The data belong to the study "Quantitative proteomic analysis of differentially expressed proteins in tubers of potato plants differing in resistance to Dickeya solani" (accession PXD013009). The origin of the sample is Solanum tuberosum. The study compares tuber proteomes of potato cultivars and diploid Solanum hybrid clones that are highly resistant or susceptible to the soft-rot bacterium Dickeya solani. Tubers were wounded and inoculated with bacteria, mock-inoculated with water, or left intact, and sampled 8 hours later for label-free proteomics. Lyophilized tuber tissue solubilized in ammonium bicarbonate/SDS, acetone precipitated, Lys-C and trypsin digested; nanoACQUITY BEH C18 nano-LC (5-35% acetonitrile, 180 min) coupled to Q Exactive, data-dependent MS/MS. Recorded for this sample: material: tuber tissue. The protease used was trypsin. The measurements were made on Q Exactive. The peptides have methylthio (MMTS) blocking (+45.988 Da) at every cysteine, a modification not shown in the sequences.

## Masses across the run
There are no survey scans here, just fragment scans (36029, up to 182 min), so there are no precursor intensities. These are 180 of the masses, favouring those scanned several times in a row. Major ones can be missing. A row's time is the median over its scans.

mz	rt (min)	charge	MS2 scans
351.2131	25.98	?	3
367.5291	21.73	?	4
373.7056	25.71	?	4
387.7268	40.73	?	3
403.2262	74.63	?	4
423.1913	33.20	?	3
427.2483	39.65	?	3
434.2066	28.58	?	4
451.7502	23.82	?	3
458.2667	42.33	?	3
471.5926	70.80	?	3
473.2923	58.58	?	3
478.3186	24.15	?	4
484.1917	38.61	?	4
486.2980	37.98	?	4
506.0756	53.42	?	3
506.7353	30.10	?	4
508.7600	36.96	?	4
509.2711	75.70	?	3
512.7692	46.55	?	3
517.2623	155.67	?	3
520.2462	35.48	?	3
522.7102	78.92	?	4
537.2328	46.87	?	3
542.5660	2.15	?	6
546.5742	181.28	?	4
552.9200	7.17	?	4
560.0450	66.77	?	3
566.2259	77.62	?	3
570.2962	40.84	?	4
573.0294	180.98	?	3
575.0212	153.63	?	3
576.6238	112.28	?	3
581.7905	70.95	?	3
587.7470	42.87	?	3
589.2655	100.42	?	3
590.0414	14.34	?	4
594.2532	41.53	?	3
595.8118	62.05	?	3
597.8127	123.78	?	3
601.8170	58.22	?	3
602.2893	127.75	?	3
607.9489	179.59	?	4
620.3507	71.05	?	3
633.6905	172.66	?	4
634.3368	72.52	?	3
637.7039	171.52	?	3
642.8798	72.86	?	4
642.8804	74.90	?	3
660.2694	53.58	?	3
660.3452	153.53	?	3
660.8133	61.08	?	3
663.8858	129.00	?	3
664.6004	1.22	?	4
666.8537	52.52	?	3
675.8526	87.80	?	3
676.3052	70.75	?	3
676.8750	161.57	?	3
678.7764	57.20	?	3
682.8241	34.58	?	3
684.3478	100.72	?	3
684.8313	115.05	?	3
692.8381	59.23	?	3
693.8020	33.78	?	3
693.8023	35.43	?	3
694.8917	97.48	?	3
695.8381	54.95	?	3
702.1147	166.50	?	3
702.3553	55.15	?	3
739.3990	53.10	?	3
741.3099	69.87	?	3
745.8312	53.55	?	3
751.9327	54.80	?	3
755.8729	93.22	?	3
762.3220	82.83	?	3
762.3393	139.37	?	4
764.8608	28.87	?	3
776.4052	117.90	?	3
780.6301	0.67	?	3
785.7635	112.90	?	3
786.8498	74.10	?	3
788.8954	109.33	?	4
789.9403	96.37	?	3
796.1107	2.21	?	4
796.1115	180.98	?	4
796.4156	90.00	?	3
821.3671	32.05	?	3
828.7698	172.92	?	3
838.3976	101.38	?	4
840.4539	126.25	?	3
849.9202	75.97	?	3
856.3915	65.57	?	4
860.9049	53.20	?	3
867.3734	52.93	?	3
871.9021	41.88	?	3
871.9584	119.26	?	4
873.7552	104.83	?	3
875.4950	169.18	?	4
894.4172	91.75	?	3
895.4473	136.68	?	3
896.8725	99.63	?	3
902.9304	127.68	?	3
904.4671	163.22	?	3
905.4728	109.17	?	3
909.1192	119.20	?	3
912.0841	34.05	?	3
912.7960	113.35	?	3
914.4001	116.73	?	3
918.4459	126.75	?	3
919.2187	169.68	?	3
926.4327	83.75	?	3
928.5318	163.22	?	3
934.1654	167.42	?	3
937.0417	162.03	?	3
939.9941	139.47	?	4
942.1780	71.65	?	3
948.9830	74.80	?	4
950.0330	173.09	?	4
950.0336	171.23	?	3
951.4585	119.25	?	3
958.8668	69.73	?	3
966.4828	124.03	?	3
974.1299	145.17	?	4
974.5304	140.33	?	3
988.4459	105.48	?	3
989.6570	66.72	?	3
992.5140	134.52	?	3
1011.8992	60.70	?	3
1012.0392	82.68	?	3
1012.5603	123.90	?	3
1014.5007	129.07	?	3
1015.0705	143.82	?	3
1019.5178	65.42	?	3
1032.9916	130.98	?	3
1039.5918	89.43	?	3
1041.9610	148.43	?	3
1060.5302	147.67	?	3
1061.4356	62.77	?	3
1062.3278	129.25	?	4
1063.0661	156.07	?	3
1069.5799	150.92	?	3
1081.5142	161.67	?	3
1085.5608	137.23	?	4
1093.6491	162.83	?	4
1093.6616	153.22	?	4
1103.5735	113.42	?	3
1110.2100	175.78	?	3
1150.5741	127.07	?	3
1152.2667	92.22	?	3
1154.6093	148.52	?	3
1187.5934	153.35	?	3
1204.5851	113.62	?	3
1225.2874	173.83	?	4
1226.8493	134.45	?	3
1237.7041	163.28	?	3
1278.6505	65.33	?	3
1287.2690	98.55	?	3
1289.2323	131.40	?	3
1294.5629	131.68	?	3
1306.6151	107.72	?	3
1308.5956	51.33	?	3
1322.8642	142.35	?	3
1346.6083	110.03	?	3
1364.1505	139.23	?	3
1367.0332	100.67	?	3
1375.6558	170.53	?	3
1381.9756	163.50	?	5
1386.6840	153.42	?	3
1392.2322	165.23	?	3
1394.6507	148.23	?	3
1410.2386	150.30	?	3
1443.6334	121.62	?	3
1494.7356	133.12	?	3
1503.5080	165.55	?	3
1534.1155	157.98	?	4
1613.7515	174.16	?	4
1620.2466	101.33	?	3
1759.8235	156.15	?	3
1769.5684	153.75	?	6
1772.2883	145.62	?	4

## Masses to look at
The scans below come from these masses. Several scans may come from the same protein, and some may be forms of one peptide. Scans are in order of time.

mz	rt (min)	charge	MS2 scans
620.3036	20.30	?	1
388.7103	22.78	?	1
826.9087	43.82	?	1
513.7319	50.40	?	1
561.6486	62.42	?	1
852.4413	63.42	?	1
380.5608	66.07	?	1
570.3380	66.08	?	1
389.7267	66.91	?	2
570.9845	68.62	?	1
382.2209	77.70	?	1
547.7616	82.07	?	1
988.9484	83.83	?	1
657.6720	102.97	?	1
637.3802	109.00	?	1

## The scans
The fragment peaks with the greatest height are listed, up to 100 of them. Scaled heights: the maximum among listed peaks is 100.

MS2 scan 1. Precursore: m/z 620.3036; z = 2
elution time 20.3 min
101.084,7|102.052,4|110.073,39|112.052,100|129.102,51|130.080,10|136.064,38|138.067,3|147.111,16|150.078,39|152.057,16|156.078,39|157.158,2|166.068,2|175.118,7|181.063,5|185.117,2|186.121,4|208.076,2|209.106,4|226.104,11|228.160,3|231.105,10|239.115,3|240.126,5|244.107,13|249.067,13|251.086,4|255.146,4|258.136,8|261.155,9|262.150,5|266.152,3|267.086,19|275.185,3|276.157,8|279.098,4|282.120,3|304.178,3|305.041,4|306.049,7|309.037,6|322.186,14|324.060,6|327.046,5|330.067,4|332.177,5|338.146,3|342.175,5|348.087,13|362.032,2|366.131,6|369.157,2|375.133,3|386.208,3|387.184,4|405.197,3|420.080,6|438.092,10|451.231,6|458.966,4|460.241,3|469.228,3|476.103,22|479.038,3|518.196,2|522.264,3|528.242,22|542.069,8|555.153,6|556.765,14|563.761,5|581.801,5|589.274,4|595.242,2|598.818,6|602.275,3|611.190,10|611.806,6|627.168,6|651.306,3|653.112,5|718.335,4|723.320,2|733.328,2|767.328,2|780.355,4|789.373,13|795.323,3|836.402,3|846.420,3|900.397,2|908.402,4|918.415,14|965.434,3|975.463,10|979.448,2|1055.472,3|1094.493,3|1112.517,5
Marked peaks:
147.111,y1+
261.155,y2+
718.335,y6+
789.373,y7+
918.415,y8+
1055.472,y9+
528.242,y9++
563.761,y10++
322.186,b3+
451.231,b4+
522.264,b5+
651.306,b6+
780.355,b7+
908.402,b8+
979.448,b9+
129.102,y1-H2O+
900.397,y8-H2O+
304.178,b3-H2O+
110.073,immonium H
Best match: LAHEAEEQANK
Chance of being right: 0.99
From: Paramyosin (KY290_031117, A0ABQ7U883)

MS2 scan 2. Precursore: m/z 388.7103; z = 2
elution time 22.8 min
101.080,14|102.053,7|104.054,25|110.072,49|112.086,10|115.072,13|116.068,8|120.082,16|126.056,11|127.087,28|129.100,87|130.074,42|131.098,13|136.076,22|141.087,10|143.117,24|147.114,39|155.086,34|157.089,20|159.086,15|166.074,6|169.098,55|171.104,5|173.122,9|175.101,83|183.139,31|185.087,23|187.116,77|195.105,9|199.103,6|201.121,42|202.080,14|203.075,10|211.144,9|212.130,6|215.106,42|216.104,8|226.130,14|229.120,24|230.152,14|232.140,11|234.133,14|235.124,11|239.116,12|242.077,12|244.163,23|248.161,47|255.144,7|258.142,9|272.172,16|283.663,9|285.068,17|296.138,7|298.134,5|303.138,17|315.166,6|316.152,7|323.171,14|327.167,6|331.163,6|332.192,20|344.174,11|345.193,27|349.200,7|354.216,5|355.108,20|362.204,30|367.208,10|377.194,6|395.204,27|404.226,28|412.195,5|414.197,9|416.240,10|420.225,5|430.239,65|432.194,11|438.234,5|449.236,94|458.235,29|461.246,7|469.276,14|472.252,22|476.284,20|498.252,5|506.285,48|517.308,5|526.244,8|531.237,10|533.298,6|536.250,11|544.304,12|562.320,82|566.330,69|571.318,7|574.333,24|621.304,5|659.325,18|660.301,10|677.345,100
Marked peaks:
147.114,y1+
248.161,y2+
362.204,y3+
449.236,y4+
562.320,y5+
677.345,y6+
215.106,b2+
230.152,y2-H2O+
544.304,y5-H2O+
315.166,int. ISN
316.152,int. DIS
Best match: VDISNTK
Chance of being right: 0.99
From: indole-3-glycerol-phosphate synthase (KY290_018531, A0ABQ7VGJ7)

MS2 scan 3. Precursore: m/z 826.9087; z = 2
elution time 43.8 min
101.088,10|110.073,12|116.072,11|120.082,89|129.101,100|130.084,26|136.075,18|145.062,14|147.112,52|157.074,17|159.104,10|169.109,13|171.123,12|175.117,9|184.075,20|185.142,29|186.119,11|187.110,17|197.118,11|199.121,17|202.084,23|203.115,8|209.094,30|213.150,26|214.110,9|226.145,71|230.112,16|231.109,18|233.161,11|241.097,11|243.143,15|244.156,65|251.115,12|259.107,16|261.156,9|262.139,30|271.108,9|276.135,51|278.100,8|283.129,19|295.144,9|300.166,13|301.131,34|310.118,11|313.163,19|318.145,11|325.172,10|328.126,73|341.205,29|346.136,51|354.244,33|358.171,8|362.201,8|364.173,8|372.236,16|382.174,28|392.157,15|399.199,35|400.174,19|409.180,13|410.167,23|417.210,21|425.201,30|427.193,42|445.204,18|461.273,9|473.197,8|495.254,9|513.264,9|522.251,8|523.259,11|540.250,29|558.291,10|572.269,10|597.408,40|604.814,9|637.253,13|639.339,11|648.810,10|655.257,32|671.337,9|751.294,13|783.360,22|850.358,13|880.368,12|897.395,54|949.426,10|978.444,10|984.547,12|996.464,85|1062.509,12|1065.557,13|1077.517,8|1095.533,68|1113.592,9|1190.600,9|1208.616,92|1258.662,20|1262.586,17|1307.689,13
Marked peaks:
147.112,y1+
262.139,y2+
425.201,y3+
655.257,y5+
783.360,y6+
897.395,y7+
996.464,y8+
1095.533,y9+
1208.616,y10+
604.814,y10++
1307.689,y11+
145.062,b2+
259.107,b3+
346.136,b4+
445.204,b5+
558.291,b6+
1113.592,b11+
129.101,y1-H2O+
637.253,y5-H2O+
880.368,y7-NH3+
978.444,y8-H2O+
1077.517,y9-H2O+
1190.600,y10-H2O+
241.097,b3-H2O+
328.126,b4-H2O+
427.193,b5-H2O+
639.339,b7-H2O+
231.109,a3+
417.210,a5+
358.171,int. NKD
473.197,int. NKDD
136.075,immonium Y
Best match: GSNSVLVVNKDDYDK
Chance of being right: 0.99
From: Copper ion binding protein (LOC102598917, M1CCE5)

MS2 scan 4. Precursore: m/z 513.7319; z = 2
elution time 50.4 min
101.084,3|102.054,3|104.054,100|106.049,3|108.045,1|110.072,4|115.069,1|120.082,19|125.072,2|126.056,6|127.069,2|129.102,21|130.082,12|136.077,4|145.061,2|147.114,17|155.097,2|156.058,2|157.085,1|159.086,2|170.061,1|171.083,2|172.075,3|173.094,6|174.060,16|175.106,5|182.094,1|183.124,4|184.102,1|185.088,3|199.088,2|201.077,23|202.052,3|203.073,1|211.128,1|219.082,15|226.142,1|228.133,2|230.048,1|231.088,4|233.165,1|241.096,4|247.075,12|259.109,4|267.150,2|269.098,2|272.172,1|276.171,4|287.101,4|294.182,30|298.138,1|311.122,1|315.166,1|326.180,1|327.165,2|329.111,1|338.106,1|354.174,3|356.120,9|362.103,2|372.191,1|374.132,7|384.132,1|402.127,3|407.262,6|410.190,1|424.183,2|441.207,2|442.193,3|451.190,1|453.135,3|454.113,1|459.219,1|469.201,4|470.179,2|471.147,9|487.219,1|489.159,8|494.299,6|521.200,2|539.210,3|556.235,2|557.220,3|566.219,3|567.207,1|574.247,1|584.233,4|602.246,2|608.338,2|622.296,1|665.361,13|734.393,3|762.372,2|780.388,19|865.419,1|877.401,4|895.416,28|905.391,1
Marked peaks:
147.114,y1+
294.182,y2+
407.262,y3+
494.299,y4+
608.338,y5+
665.361,y6+
780.388,y7+
895.416,y8+
247.075,b2+
362.103,b3+
129.102,y1-H2O+
276.171,y2-H2O+
762.372,y7-H2O+
877.401,y8-H2O+
219.082,a2+
287.101,int. DGN
315.166,int. NSI
372.191,int. GNSI
374.132,int. DGNS
402.127,int. DDGN
104.054,immonium M
120.082,immonium F
Best match: MDDGNSIFK
Chance of being right: 0.99
From: Copper ion binding protein (LOC102598917, M1CCE5)

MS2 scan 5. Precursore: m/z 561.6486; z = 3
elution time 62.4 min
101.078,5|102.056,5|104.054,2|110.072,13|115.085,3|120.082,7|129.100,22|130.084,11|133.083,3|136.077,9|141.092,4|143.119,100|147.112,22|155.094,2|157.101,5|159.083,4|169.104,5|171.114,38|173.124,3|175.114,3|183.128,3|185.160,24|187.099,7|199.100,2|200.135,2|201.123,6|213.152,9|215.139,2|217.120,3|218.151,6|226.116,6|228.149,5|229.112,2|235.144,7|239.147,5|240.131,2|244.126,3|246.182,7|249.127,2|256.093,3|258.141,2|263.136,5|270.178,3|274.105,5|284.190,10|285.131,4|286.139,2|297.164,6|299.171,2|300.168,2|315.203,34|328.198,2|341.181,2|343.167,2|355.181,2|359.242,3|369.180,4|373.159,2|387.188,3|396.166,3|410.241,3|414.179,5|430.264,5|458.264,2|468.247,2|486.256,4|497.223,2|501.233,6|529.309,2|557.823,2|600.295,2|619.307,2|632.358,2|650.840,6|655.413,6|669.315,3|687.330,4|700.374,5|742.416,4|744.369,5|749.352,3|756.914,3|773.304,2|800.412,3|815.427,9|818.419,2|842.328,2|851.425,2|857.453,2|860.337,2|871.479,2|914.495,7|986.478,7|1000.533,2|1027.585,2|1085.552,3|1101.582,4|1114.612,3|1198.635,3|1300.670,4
Marked peaks:
147.112,y1+
218.151,y2+
315.203,y3+
687.330,y6+
815.427,y7+
914.495,y8+
1027.585,y9+
1114.612,y10+
1300.670,y12+
650.840,y12++
700.374,y13++
756.914,y14++
171.114,b2+
201.123,y2-NH3+
669.315,y6-H2O+
143.119,a2+
256.093,int. GES-H2O
274.105,int. GES
286.139,int. VGE
387.188,int. GESL
501.233,int. KQED
102.056,immonium E
Best match: AVLVGESLVKQEDPAK
Chance of being right: 0.99
From: indole-3-glycerol-phosphate synthase (KY290_018531, A0ABQ7VGJ7)

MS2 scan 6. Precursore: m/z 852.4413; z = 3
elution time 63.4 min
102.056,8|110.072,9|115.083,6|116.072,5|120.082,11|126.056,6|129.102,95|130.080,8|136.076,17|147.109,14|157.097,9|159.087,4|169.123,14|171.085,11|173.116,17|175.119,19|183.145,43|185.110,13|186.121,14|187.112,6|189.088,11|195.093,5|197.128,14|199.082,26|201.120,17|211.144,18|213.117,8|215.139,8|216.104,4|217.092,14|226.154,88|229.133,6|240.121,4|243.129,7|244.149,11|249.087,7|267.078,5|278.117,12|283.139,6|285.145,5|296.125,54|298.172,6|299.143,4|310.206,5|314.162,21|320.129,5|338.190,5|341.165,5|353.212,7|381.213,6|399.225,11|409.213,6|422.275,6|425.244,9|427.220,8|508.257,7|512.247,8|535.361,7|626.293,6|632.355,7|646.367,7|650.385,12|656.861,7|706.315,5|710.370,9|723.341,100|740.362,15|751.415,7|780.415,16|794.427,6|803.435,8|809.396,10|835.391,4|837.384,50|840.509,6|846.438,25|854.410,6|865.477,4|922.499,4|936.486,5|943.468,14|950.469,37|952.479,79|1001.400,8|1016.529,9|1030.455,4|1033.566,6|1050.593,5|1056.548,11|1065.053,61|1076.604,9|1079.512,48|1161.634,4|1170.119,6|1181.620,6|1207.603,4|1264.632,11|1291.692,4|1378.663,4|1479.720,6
Marked peaks:
175.119,y1+
512.247,y4+
626.293,y5+
723.341,y6+
837.384,y7+
950.469,y8+
1079.512,y9+
1207.603,y10+
1264.632,y11+
1378.663,y12+
1479.720,y13+
740.362,y13++
854.410,y15++
952.479,y17++
1016.529,y18++
1065.053,y19++
1170.119,y21++
780.415,y21+++
427.220,b4+
1076.604,b10+
1291.692,b12+
803.435,b15++
706.315,y6-NH3+
943.468,y17-H2O++
1056.548,y19-NH3++
296.125,b3-H2O+
409.213,b4-H2O+
794.427,b15-H2O++
102.056,a1+
189.088,a2+
399.225,a4+
846.438,precursor-H2O+++
197.128,int. PV
211.144,int. PL
226.154,int. PK
422.275,int. PKPV
535.361,int. PKPVL
650.385,int. PKPVLD
136.076,immonium Y
Best match: ESPLPKPVLDTNGKELNPNSSYR
Chance of being right: 0.99
From: Aspartic protease inhibitor 11 (P16348) (or a close relative)

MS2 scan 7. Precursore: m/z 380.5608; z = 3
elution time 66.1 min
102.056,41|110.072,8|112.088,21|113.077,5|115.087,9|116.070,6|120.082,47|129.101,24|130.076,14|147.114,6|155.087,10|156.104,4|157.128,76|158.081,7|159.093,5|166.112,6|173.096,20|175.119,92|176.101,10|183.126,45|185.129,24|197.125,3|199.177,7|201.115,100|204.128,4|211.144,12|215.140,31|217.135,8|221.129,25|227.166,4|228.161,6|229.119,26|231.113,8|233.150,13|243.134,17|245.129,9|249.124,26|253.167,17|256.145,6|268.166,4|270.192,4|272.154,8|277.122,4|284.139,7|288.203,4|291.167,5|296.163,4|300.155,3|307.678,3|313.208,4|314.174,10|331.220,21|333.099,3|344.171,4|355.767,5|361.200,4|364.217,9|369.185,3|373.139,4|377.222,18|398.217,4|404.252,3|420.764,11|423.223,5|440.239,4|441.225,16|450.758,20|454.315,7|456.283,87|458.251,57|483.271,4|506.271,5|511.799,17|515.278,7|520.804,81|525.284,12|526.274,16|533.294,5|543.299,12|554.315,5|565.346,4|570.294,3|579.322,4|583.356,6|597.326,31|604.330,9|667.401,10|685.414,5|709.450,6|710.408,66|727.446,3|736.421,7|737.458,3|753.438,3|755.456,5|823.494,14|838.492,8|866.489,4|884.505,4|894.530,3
Marked peaks:
175.119,y1+
361.200,y2+
458.251,y3+
307.678,y4++
727.446,y5+
364.217,y5++
420.764,y6++
456.283,y7++
520.804,y8++
229.119,b2+
300.155,b3+
344.171,y2-NH3+
440.239,y3-H2O+
441.225,y3-NH3+
597.326,y4-NH3+
710.408,y5-NH3+
823.494,y6-NH3+
894.530,y7-NH3+
511.799,y8-H2O++
296.163,int. EAI-H2O
314.174,int. EAI
454.315,int. AILR
102.056,immonium E
112.088,immonium R-NH3
159.093,immonium W
Best match: VEAILRPWR
Chance of being right: 0.99
From: PII (LOC102592708, M1AB44)

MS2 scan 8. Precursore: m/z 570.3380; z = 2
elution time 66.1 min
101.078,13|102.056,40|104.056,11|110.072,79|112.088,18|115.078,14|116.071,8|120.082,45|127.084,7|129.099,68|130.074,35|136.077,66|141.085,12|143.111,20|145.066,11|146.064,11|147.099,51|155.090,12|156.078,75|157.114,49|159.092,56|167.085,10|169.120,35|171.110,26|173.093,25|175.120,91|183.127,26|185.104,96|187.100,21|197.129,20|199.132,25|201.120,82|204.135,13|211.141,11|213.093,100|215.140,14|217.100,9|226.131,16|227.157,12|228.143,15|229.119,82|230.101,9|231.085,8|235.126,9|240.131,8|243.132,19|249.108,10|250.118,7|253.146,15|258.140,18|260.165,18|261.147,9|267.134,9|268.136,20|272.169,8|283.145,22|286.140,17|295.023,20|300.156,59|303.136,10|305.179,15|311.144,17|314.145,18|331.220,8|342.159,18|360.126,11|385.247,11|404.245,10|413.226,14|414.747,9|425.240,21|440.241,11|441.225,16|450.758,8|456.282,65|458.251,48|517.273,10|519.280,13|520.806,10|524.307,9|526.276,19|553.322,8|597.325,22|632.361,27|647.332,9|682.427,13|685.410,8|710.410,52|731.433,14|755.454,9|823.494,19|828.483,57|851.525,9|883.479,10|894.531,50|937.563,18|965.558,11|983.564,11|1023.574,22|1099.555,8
The same neutral mass as scan 7, in a different charge state and at about the same time. Shared peaks include scan 7's b2+, b3+, y1+, y3+, y7++ and y8++.
Marked peaks:
175.120,y1+
458.251,y3+
456.282,y7++
520.806,y8++
229.119,b2+
300.156,b3+
682.427,b6+
965.558,b8+
440.241,y3-H2O+
441.225,y3-NH3+
597.325,y4-NH3+
710.410,y5-NH3+
823.494,y6-NH3+
894.531,y7-NH3+
1023.574,y8-NH3+
937.563,a8+
553.322,int. LRPW
102.056,immonium E
112.088,immonium R-NH3
159.092,immonium W
Best match: VEAILRPWR
Chance of being right: 0.98
From: PII (LOC102592708, M1AB44)

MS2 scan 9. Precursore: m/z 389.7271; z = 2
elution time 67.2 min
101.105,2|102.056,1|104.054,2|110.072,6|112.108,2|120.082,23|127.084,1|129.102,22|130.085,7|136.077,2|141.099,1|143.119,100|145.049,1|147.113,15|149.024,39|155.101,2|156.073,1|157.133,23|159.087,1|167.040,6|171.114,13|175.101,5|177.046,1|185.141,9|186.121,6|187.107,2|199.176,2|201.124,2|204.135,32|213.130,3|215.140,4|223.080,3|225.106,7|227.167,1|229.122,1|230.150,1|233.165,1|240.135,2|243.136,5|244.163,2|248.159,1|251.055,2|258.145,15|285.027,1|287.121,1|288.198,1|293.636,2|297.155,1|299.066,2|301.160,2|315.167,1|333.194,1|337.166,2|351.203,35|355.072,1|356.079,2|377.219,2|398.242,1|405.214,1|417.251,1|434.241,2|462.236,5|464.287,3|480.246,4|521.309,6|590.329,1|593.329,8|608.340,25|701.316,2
Marked peaks:
147.113,y1+
204.135,y2+
351.203,y3+
464.287,y4+
521.309,y5+
608.340,y6+
171.114,b2+
258.145,b3+
315.167,b4+
129.102,y1-H2O+
130.085,y1-NH3+
187.107,y2-NH3+
333.194,y3-H2O+
590.329,y6-H2O+
240.135,b3-H2O+
297.155,b4-H2O+
143.119,a2+
230.150,a3+
201.124,int. IS
405.214,int. SGLF
120.082,immonium F
Best match: GISGLFGK
Chance of being right: 0.99
From: indole-3-glycerol-phosphate synthase (KY290_018531, A0ABQ7VGJ7)

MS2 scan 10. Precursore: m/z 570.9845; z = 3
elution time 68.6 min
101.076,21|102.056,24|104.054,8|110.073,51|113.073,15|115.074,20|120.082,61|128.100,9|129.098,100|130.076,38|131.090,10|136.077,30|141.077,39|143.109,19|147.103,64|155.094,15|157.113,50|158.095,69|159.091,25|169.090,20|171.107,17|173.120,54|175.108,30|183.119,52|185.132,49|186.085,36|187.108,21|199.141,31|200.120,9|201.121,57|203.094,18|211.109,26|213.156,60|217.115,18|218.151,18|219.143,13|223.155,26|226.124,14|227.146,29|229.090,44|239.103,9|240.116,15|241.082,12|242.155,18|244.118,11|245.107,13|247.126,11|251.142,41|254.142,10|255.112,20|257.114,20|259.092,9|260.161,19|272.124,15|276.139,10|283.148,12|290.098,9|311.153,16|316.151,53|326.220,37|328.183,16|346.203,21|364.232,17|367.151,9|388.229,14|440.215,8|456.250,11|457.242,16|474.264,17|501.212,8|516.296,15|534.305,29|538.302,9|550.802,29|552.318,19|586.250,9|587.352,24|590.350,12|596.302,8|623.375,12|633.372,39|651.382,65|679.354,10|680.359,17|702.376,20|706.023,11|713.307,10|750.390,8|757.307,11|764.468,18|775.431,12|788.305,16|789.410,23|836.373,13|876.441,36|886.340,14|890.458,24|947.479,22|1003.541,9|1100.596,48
Marked peaks:
218.151,y2+
346.203,y3+
474.264,y4+
587.352,y5+
702.376,y6+
789.410,y7+
876.441,y8+
947.479,y9+
364.232,b3+
552.318,b5+
651.382,b6+
764.468,b7+
201.121,y2-NH3+
457.242,y4-NH3+
534.305,b5-H2O+
633.372,b6-H2O+
223.155,a2+
290.098,int. SSD
316.151,int. SDI
110.073,immonium H
Best match: HILSTVLASSDIQQAK
Chance of being right: 0.99
From: COP9 signalosome complex subunit 4 (KY290_022729, A0ABQ7V5A7)

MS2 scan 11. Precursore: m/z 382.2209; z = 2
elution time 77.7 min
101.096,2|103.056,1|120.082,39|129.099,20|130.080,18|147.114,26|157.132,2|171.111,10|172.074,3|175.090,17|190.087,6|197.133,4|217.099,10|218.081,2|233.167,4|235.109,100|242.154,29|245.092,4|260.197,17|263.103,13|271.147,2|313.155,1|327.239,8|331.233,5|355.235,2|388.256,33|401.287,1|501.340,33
Marked peaks:
147.114,y1+
260.197,y2+
331.233,y3+
388.256,y4+
501.340,y5+
263.103,b2+
245.092,b2-H2O+
235.109,a2+
171.111,int. LG
355.235,int. LGAL
120.082,immonium F
Best match: DFLGALK
Chance of being right: 0.98
From: indole-3-glycerol-phosphate synthase (KY290_018531, A0ABQ7VGJ7)

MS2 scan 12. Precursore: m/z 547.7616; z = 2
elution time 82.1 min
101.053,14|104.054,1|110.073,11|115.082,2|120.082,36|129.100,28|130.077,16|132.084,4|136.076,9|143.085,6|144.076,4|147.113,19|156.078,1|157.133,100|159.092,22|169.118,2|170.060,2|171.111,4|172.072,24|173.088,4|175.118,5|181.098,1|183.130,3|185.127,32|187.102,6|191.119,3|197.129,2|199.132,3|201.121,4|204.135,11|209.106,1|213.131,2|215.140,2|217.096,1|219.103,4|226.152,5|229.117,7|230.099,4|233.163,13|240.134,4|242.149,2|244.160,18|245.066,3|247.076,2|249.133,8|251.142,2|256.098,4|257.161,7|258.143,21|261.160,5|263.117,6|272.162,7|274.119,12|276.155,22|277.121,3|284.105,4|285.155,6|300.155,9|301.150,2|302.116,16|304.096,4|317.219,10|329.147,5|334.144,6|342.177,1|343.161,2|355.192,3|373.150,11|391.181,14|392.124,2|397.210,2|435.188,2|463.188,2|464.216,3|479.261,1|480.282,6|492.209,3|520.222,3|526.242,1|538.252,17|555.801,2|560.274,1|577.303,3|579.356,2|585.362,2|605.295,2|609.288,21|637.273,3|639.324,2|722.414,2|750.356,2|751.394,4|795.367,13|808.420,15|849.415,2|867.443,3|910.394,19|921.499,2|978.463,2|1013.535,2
Marked peaks:
147.113,y1+
276.155,y2+
391.181,y3+
538.252,y4+
609.288,y5+
795.367,y6+
910.394,y7+
185.127,b2+
300.155,b3+
258.143,y2-H2O+
157.133,a2+
272.162,a3+
201.121,int. LD-CO
229.117,int. LD
274.119,int. DW-CO
302.116,int. DW
373.150,int. DWA
520.222,int. DWAF
120.082,immonium F
159.092,immonium W
Best match: ALDWAFDEK
Chance of being right: 0.99
From: ATP-dependent clp protease (LOC102603355, M0ZXB6)

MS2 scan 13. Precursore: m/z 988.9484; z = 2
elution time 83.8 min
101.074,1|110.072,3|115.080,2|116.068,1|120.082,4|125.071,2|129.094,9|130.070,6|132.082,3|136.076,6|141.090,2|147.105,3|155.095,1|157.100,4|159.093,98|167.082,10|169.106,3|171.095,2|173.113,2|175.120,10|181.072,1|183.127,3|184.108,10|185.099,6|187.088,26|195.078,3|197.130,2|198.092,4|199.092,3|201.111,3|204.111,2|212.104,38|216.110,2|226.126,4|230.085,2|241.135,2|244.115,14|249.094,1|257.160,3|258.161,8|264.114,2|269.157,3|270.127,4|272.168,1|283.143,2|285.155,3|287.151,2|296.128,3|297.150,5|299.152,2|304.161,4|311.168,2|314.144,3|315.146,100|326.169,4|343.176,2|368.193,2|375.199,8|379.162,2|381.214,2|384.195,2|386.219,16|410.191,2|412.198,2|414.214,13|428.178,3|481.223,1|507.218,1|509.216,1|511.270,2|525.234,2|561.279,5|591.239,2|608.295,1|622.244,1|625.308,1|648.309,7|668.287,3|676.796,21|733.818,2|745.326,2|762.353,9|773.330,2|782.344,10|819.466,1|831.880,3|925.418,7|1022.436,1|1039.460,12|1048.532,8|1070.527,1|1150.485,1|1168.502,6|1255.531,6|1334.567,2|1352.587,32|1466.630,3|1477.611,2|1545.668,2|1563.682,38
Marked peaks:
175.120,y1+
304.161,y2+
375.199,y3+
561.279,y4+
648.309,y5+
762.353,y6+
925.418,y7+
1039.460,y8+
1168.502,y9+
1255.531,y10+
1352.587,y11+
676.796,y11++
1466.630,y12+
733.818,y12++
1563.682,y13+
782.344,y13++
831.880,y14++
315.146,b3+
414.214,b4+
511.270,b5+
625.308,b6+
745.326,y6-NH3+
1022.436,y8-NH3+
1150.485,y9-H2O+
1334.567,y11-H2O+
668.287,y11-NH3++
1545.668,y13-H2O+
287.151,a3+
386.219,a4+
184.108,int. PN-CO
197.130,int. VP
212.104,int. PN
343.176,int. GWV
428.178,int. NPSE
525.234,int. PNPSE
591.239,int. PSENY
136.076,immonium Y
159.093,immonium W
Best match: AGWVPNPSENYNSWAER
Chance of being right: 0.99
From: Copper ion binding protein (LOC102598917, M1CCE5)

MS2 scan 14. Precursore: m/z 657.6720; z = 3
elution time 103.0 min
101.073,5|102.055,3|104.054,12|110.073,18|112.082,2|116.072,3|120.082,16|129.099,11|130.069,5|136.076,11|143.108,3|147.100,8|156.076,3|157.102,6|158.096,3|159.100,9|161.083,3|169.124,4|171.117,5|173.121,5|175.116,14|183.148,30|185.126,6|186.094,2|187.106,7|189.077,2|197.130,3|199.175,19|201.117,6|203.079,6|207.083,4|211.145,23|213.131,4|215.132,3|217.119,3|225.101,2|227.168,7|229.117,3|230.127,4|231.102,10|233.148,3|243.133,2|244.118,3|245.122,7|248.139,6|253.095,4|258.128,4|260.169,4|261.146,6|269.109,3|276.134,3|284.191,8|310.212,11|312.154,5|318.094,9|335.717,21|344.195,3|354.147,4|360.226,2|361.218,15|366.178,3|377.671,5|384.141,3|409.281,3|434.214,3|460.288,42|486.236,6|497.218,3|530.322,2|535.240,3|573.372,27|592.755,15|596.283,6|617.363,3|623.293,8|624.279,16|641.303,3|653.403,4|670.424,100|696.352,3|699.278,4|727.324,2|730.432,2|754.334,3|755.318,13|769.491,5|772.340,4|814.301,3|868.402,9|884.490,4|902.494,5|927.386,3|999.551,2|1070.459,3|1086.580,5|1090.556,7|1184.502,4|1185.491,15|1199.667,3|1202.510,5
Marked peaks:
175.116,y1+
361.218,y3+
460.288,y4+
573.372,y5+
670.424,y6+
335.717,y6++
769.491,y7+
999.551,y9+
1086.580,y10+
1199.667,y11+
276.134,b2+
641.303,b5+
772.340,b6+
1202.510,b10+
245.122,y2-NH3+
344.195,y3-NH3+
653.403,y6-NH3+
258.128,b2-H2O+
486.236,b4-H2O+
623.293,b5-H2O+
624.279,b5-NH3+
312.154,b5-H2O++
754.334,b6-H2O+
755.318,b6-NH3+
377.671,b6-H2O++
868.402,b7-NH3+
434.214,b7-H2O++
1070.459,b9-NH3+
535.240,b9-H2O++
1184.502,b10-H2O+
1185.491,b10-NH3+
592.755,b10-H2O++
248.139,a2+
183.148,int. PL-CO
187.106,int. VS
197.130,int. VP
211.145,int. PL
229.117,int. ID
253.095,int. DH
269.109,int. HM
310.212,int. VPL
318.094,int. SDD
366.178,int. IDH
409.281,int. VPLV
497.218,int. IDHM
104.054,immonium M
110.073,immonium H
120.082,immonium F
Best match: QFIDHMLSDDVPLVVSR
Chance of being right: 0.99
From: COP9 signalosome complex subunit 4 (KY290_022729, A0ABQ7V5A7)

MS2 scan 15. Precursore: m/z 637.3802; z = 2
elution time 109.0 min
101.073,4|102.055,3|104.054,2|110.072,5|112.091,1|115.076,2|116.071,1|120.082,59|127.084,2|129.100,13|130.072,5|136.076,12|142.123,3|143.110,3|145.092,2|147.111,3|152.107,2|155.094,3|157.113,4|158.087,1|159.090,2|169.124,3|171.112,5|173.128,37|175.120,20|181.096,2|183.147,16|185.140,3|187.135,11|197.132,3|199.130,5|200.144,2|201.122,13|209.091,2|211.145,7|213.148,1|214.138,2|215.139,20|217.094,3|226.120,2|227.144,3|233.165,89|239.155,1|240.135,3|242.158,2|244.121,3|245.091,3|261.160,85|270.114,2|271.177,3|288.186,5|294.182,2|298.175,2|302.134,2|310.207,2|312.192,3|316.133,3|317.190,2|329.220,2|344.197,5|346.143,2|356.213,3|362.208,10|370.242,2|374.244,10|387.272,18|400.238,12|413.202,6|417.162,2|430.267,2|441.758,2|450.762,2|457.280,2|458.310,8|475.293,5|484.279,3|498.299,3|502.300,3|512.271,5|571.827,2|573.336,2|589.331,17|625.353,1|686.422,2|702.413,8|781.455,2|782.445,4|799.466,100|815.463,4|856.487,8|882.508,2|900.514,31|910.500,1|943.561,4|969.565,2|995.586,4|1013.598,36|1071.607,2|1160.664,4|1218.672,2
Marked peaks:
175.120,y1+
387.272,y3+
502.300,y4+
589.331,y5+
702.413,y6+
799.466,y7+
400.238,y7++
900.514,y8+
450.762,y8++
1013.598,y9+
1160.664,y10+
261.160,b2+
374.244,b3+
475.293,b4+
271.177,y2-NH3+
370.242,y3-NH3+
781.455,y7-H2O+
782.445,y7-NH3+
882.508,y8-H2O+
441.758,y8-H2O++
995.586,y9-H2O+
498.299,y9-H2O++
571.827,y10-H2O++
457.280,b4-H2O+
233.165,a2+
173.128,int. IS-CO
201.122,int. IS
211.145,int. PI
215.139,int. LT
294.182,int. LTP-H2O
298.175,int. PIS
302.134,int. SDV
312.192,int. LTP
344.197,int. FLT-H2O
362.208,int. FLT
413.202,int. PISD
512.271,int. PISDV
625.353,int. PISDVI
120.082,immonium F
Best match: IFLTPISDVIR
Chance of being right: 0.99
From: PII (LOC102592708, M1AB44)

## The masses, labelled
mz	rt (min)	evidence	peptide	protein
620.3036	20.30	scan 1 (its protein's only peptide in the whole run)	LAHEAEEQANK	Paramyosin (A0ABQ7U883) (rests on one peptide)
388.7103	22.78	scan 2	VDISNTK	indole-3-glycerol-phosphate synthase (A0ABQ7VGJ7)
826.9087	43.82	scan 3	GSNSVLVVNKDDYDK	Copper ion binding protein (M1CCE5)
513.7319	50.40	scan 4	MDDGNSIFK	Copper ion binding protein (M1CCE5)
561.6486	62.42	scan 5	AVLVGESLVKQEDPAK	indole-3-glycerol-phosphate synthase (A0ABQ7VGJ7)
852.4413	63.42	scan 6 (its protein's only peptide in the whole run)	ESPLPKPVLDTNGKELNPNSSYR	Aspartic protease inhibitor 11 (P16348) (or a close relative) (rests on one peptide)
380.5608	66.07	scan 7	VEAILRPWR	PII (M1AB44)
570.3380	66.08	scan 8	VEAILRPWR	PII (M1AB44)
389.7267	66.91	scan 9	GISGLFGK	indole-3-glycerol-phosphate synthase (A0ABQ7VGJ7)
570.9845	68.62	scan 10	HILSTVLASSDIQQAK	COP9 signalosome complex subunit 4 (A0ABQ7V5A7)
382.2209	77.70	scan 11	DFLGALK	indole-3-glycerol-phosphate synthase (A0ABQ7VGJ7)
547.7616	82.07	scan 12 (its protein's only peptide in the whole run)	ALDWAFDEK	ATP-dependent clp protease (M0ZXB6) (rests on one peptide)
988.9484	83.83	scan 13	AGWVPNPSENYNSWAER	Copper ion binding protein (M1CCE5)
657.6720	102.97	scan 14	QFIDHMLSDDVPLVVSR	COP9 signalosome complex subunit 4 (A0ABQ7V5A7)
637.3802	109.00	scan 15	IFLTPISDVIR	PII (M1AB44)

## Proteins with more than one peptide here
- Scans 2, 5, 9 and 11: 4 peptides of indole-3-glycerol-phosphate synthase (KY290_018531, A0ABQ7VGJ7). These scans cover residues 175-181, 338-344 and 384-407 of its 411 residues.
- Scans 3, 4 and 13: 3 peptides of Copper ion binding protein (LOC102598917, M1CCE5). These scans cover residues 30-46, 62-76 and 86-94 of its 278 residues.
- Scans 7, 8 and 15: 2 peptides of PII (LOC102592708, M1AB44). These scans cover residues 74-82 and 162-172 of its 199 residues.
- Scans 10 and 14: 2 peptides of COP9 signalosome complex subunit 4 (KY290_022729, A0ABQ7V5A7). These scans cover residues 23-55 of its 397 residues.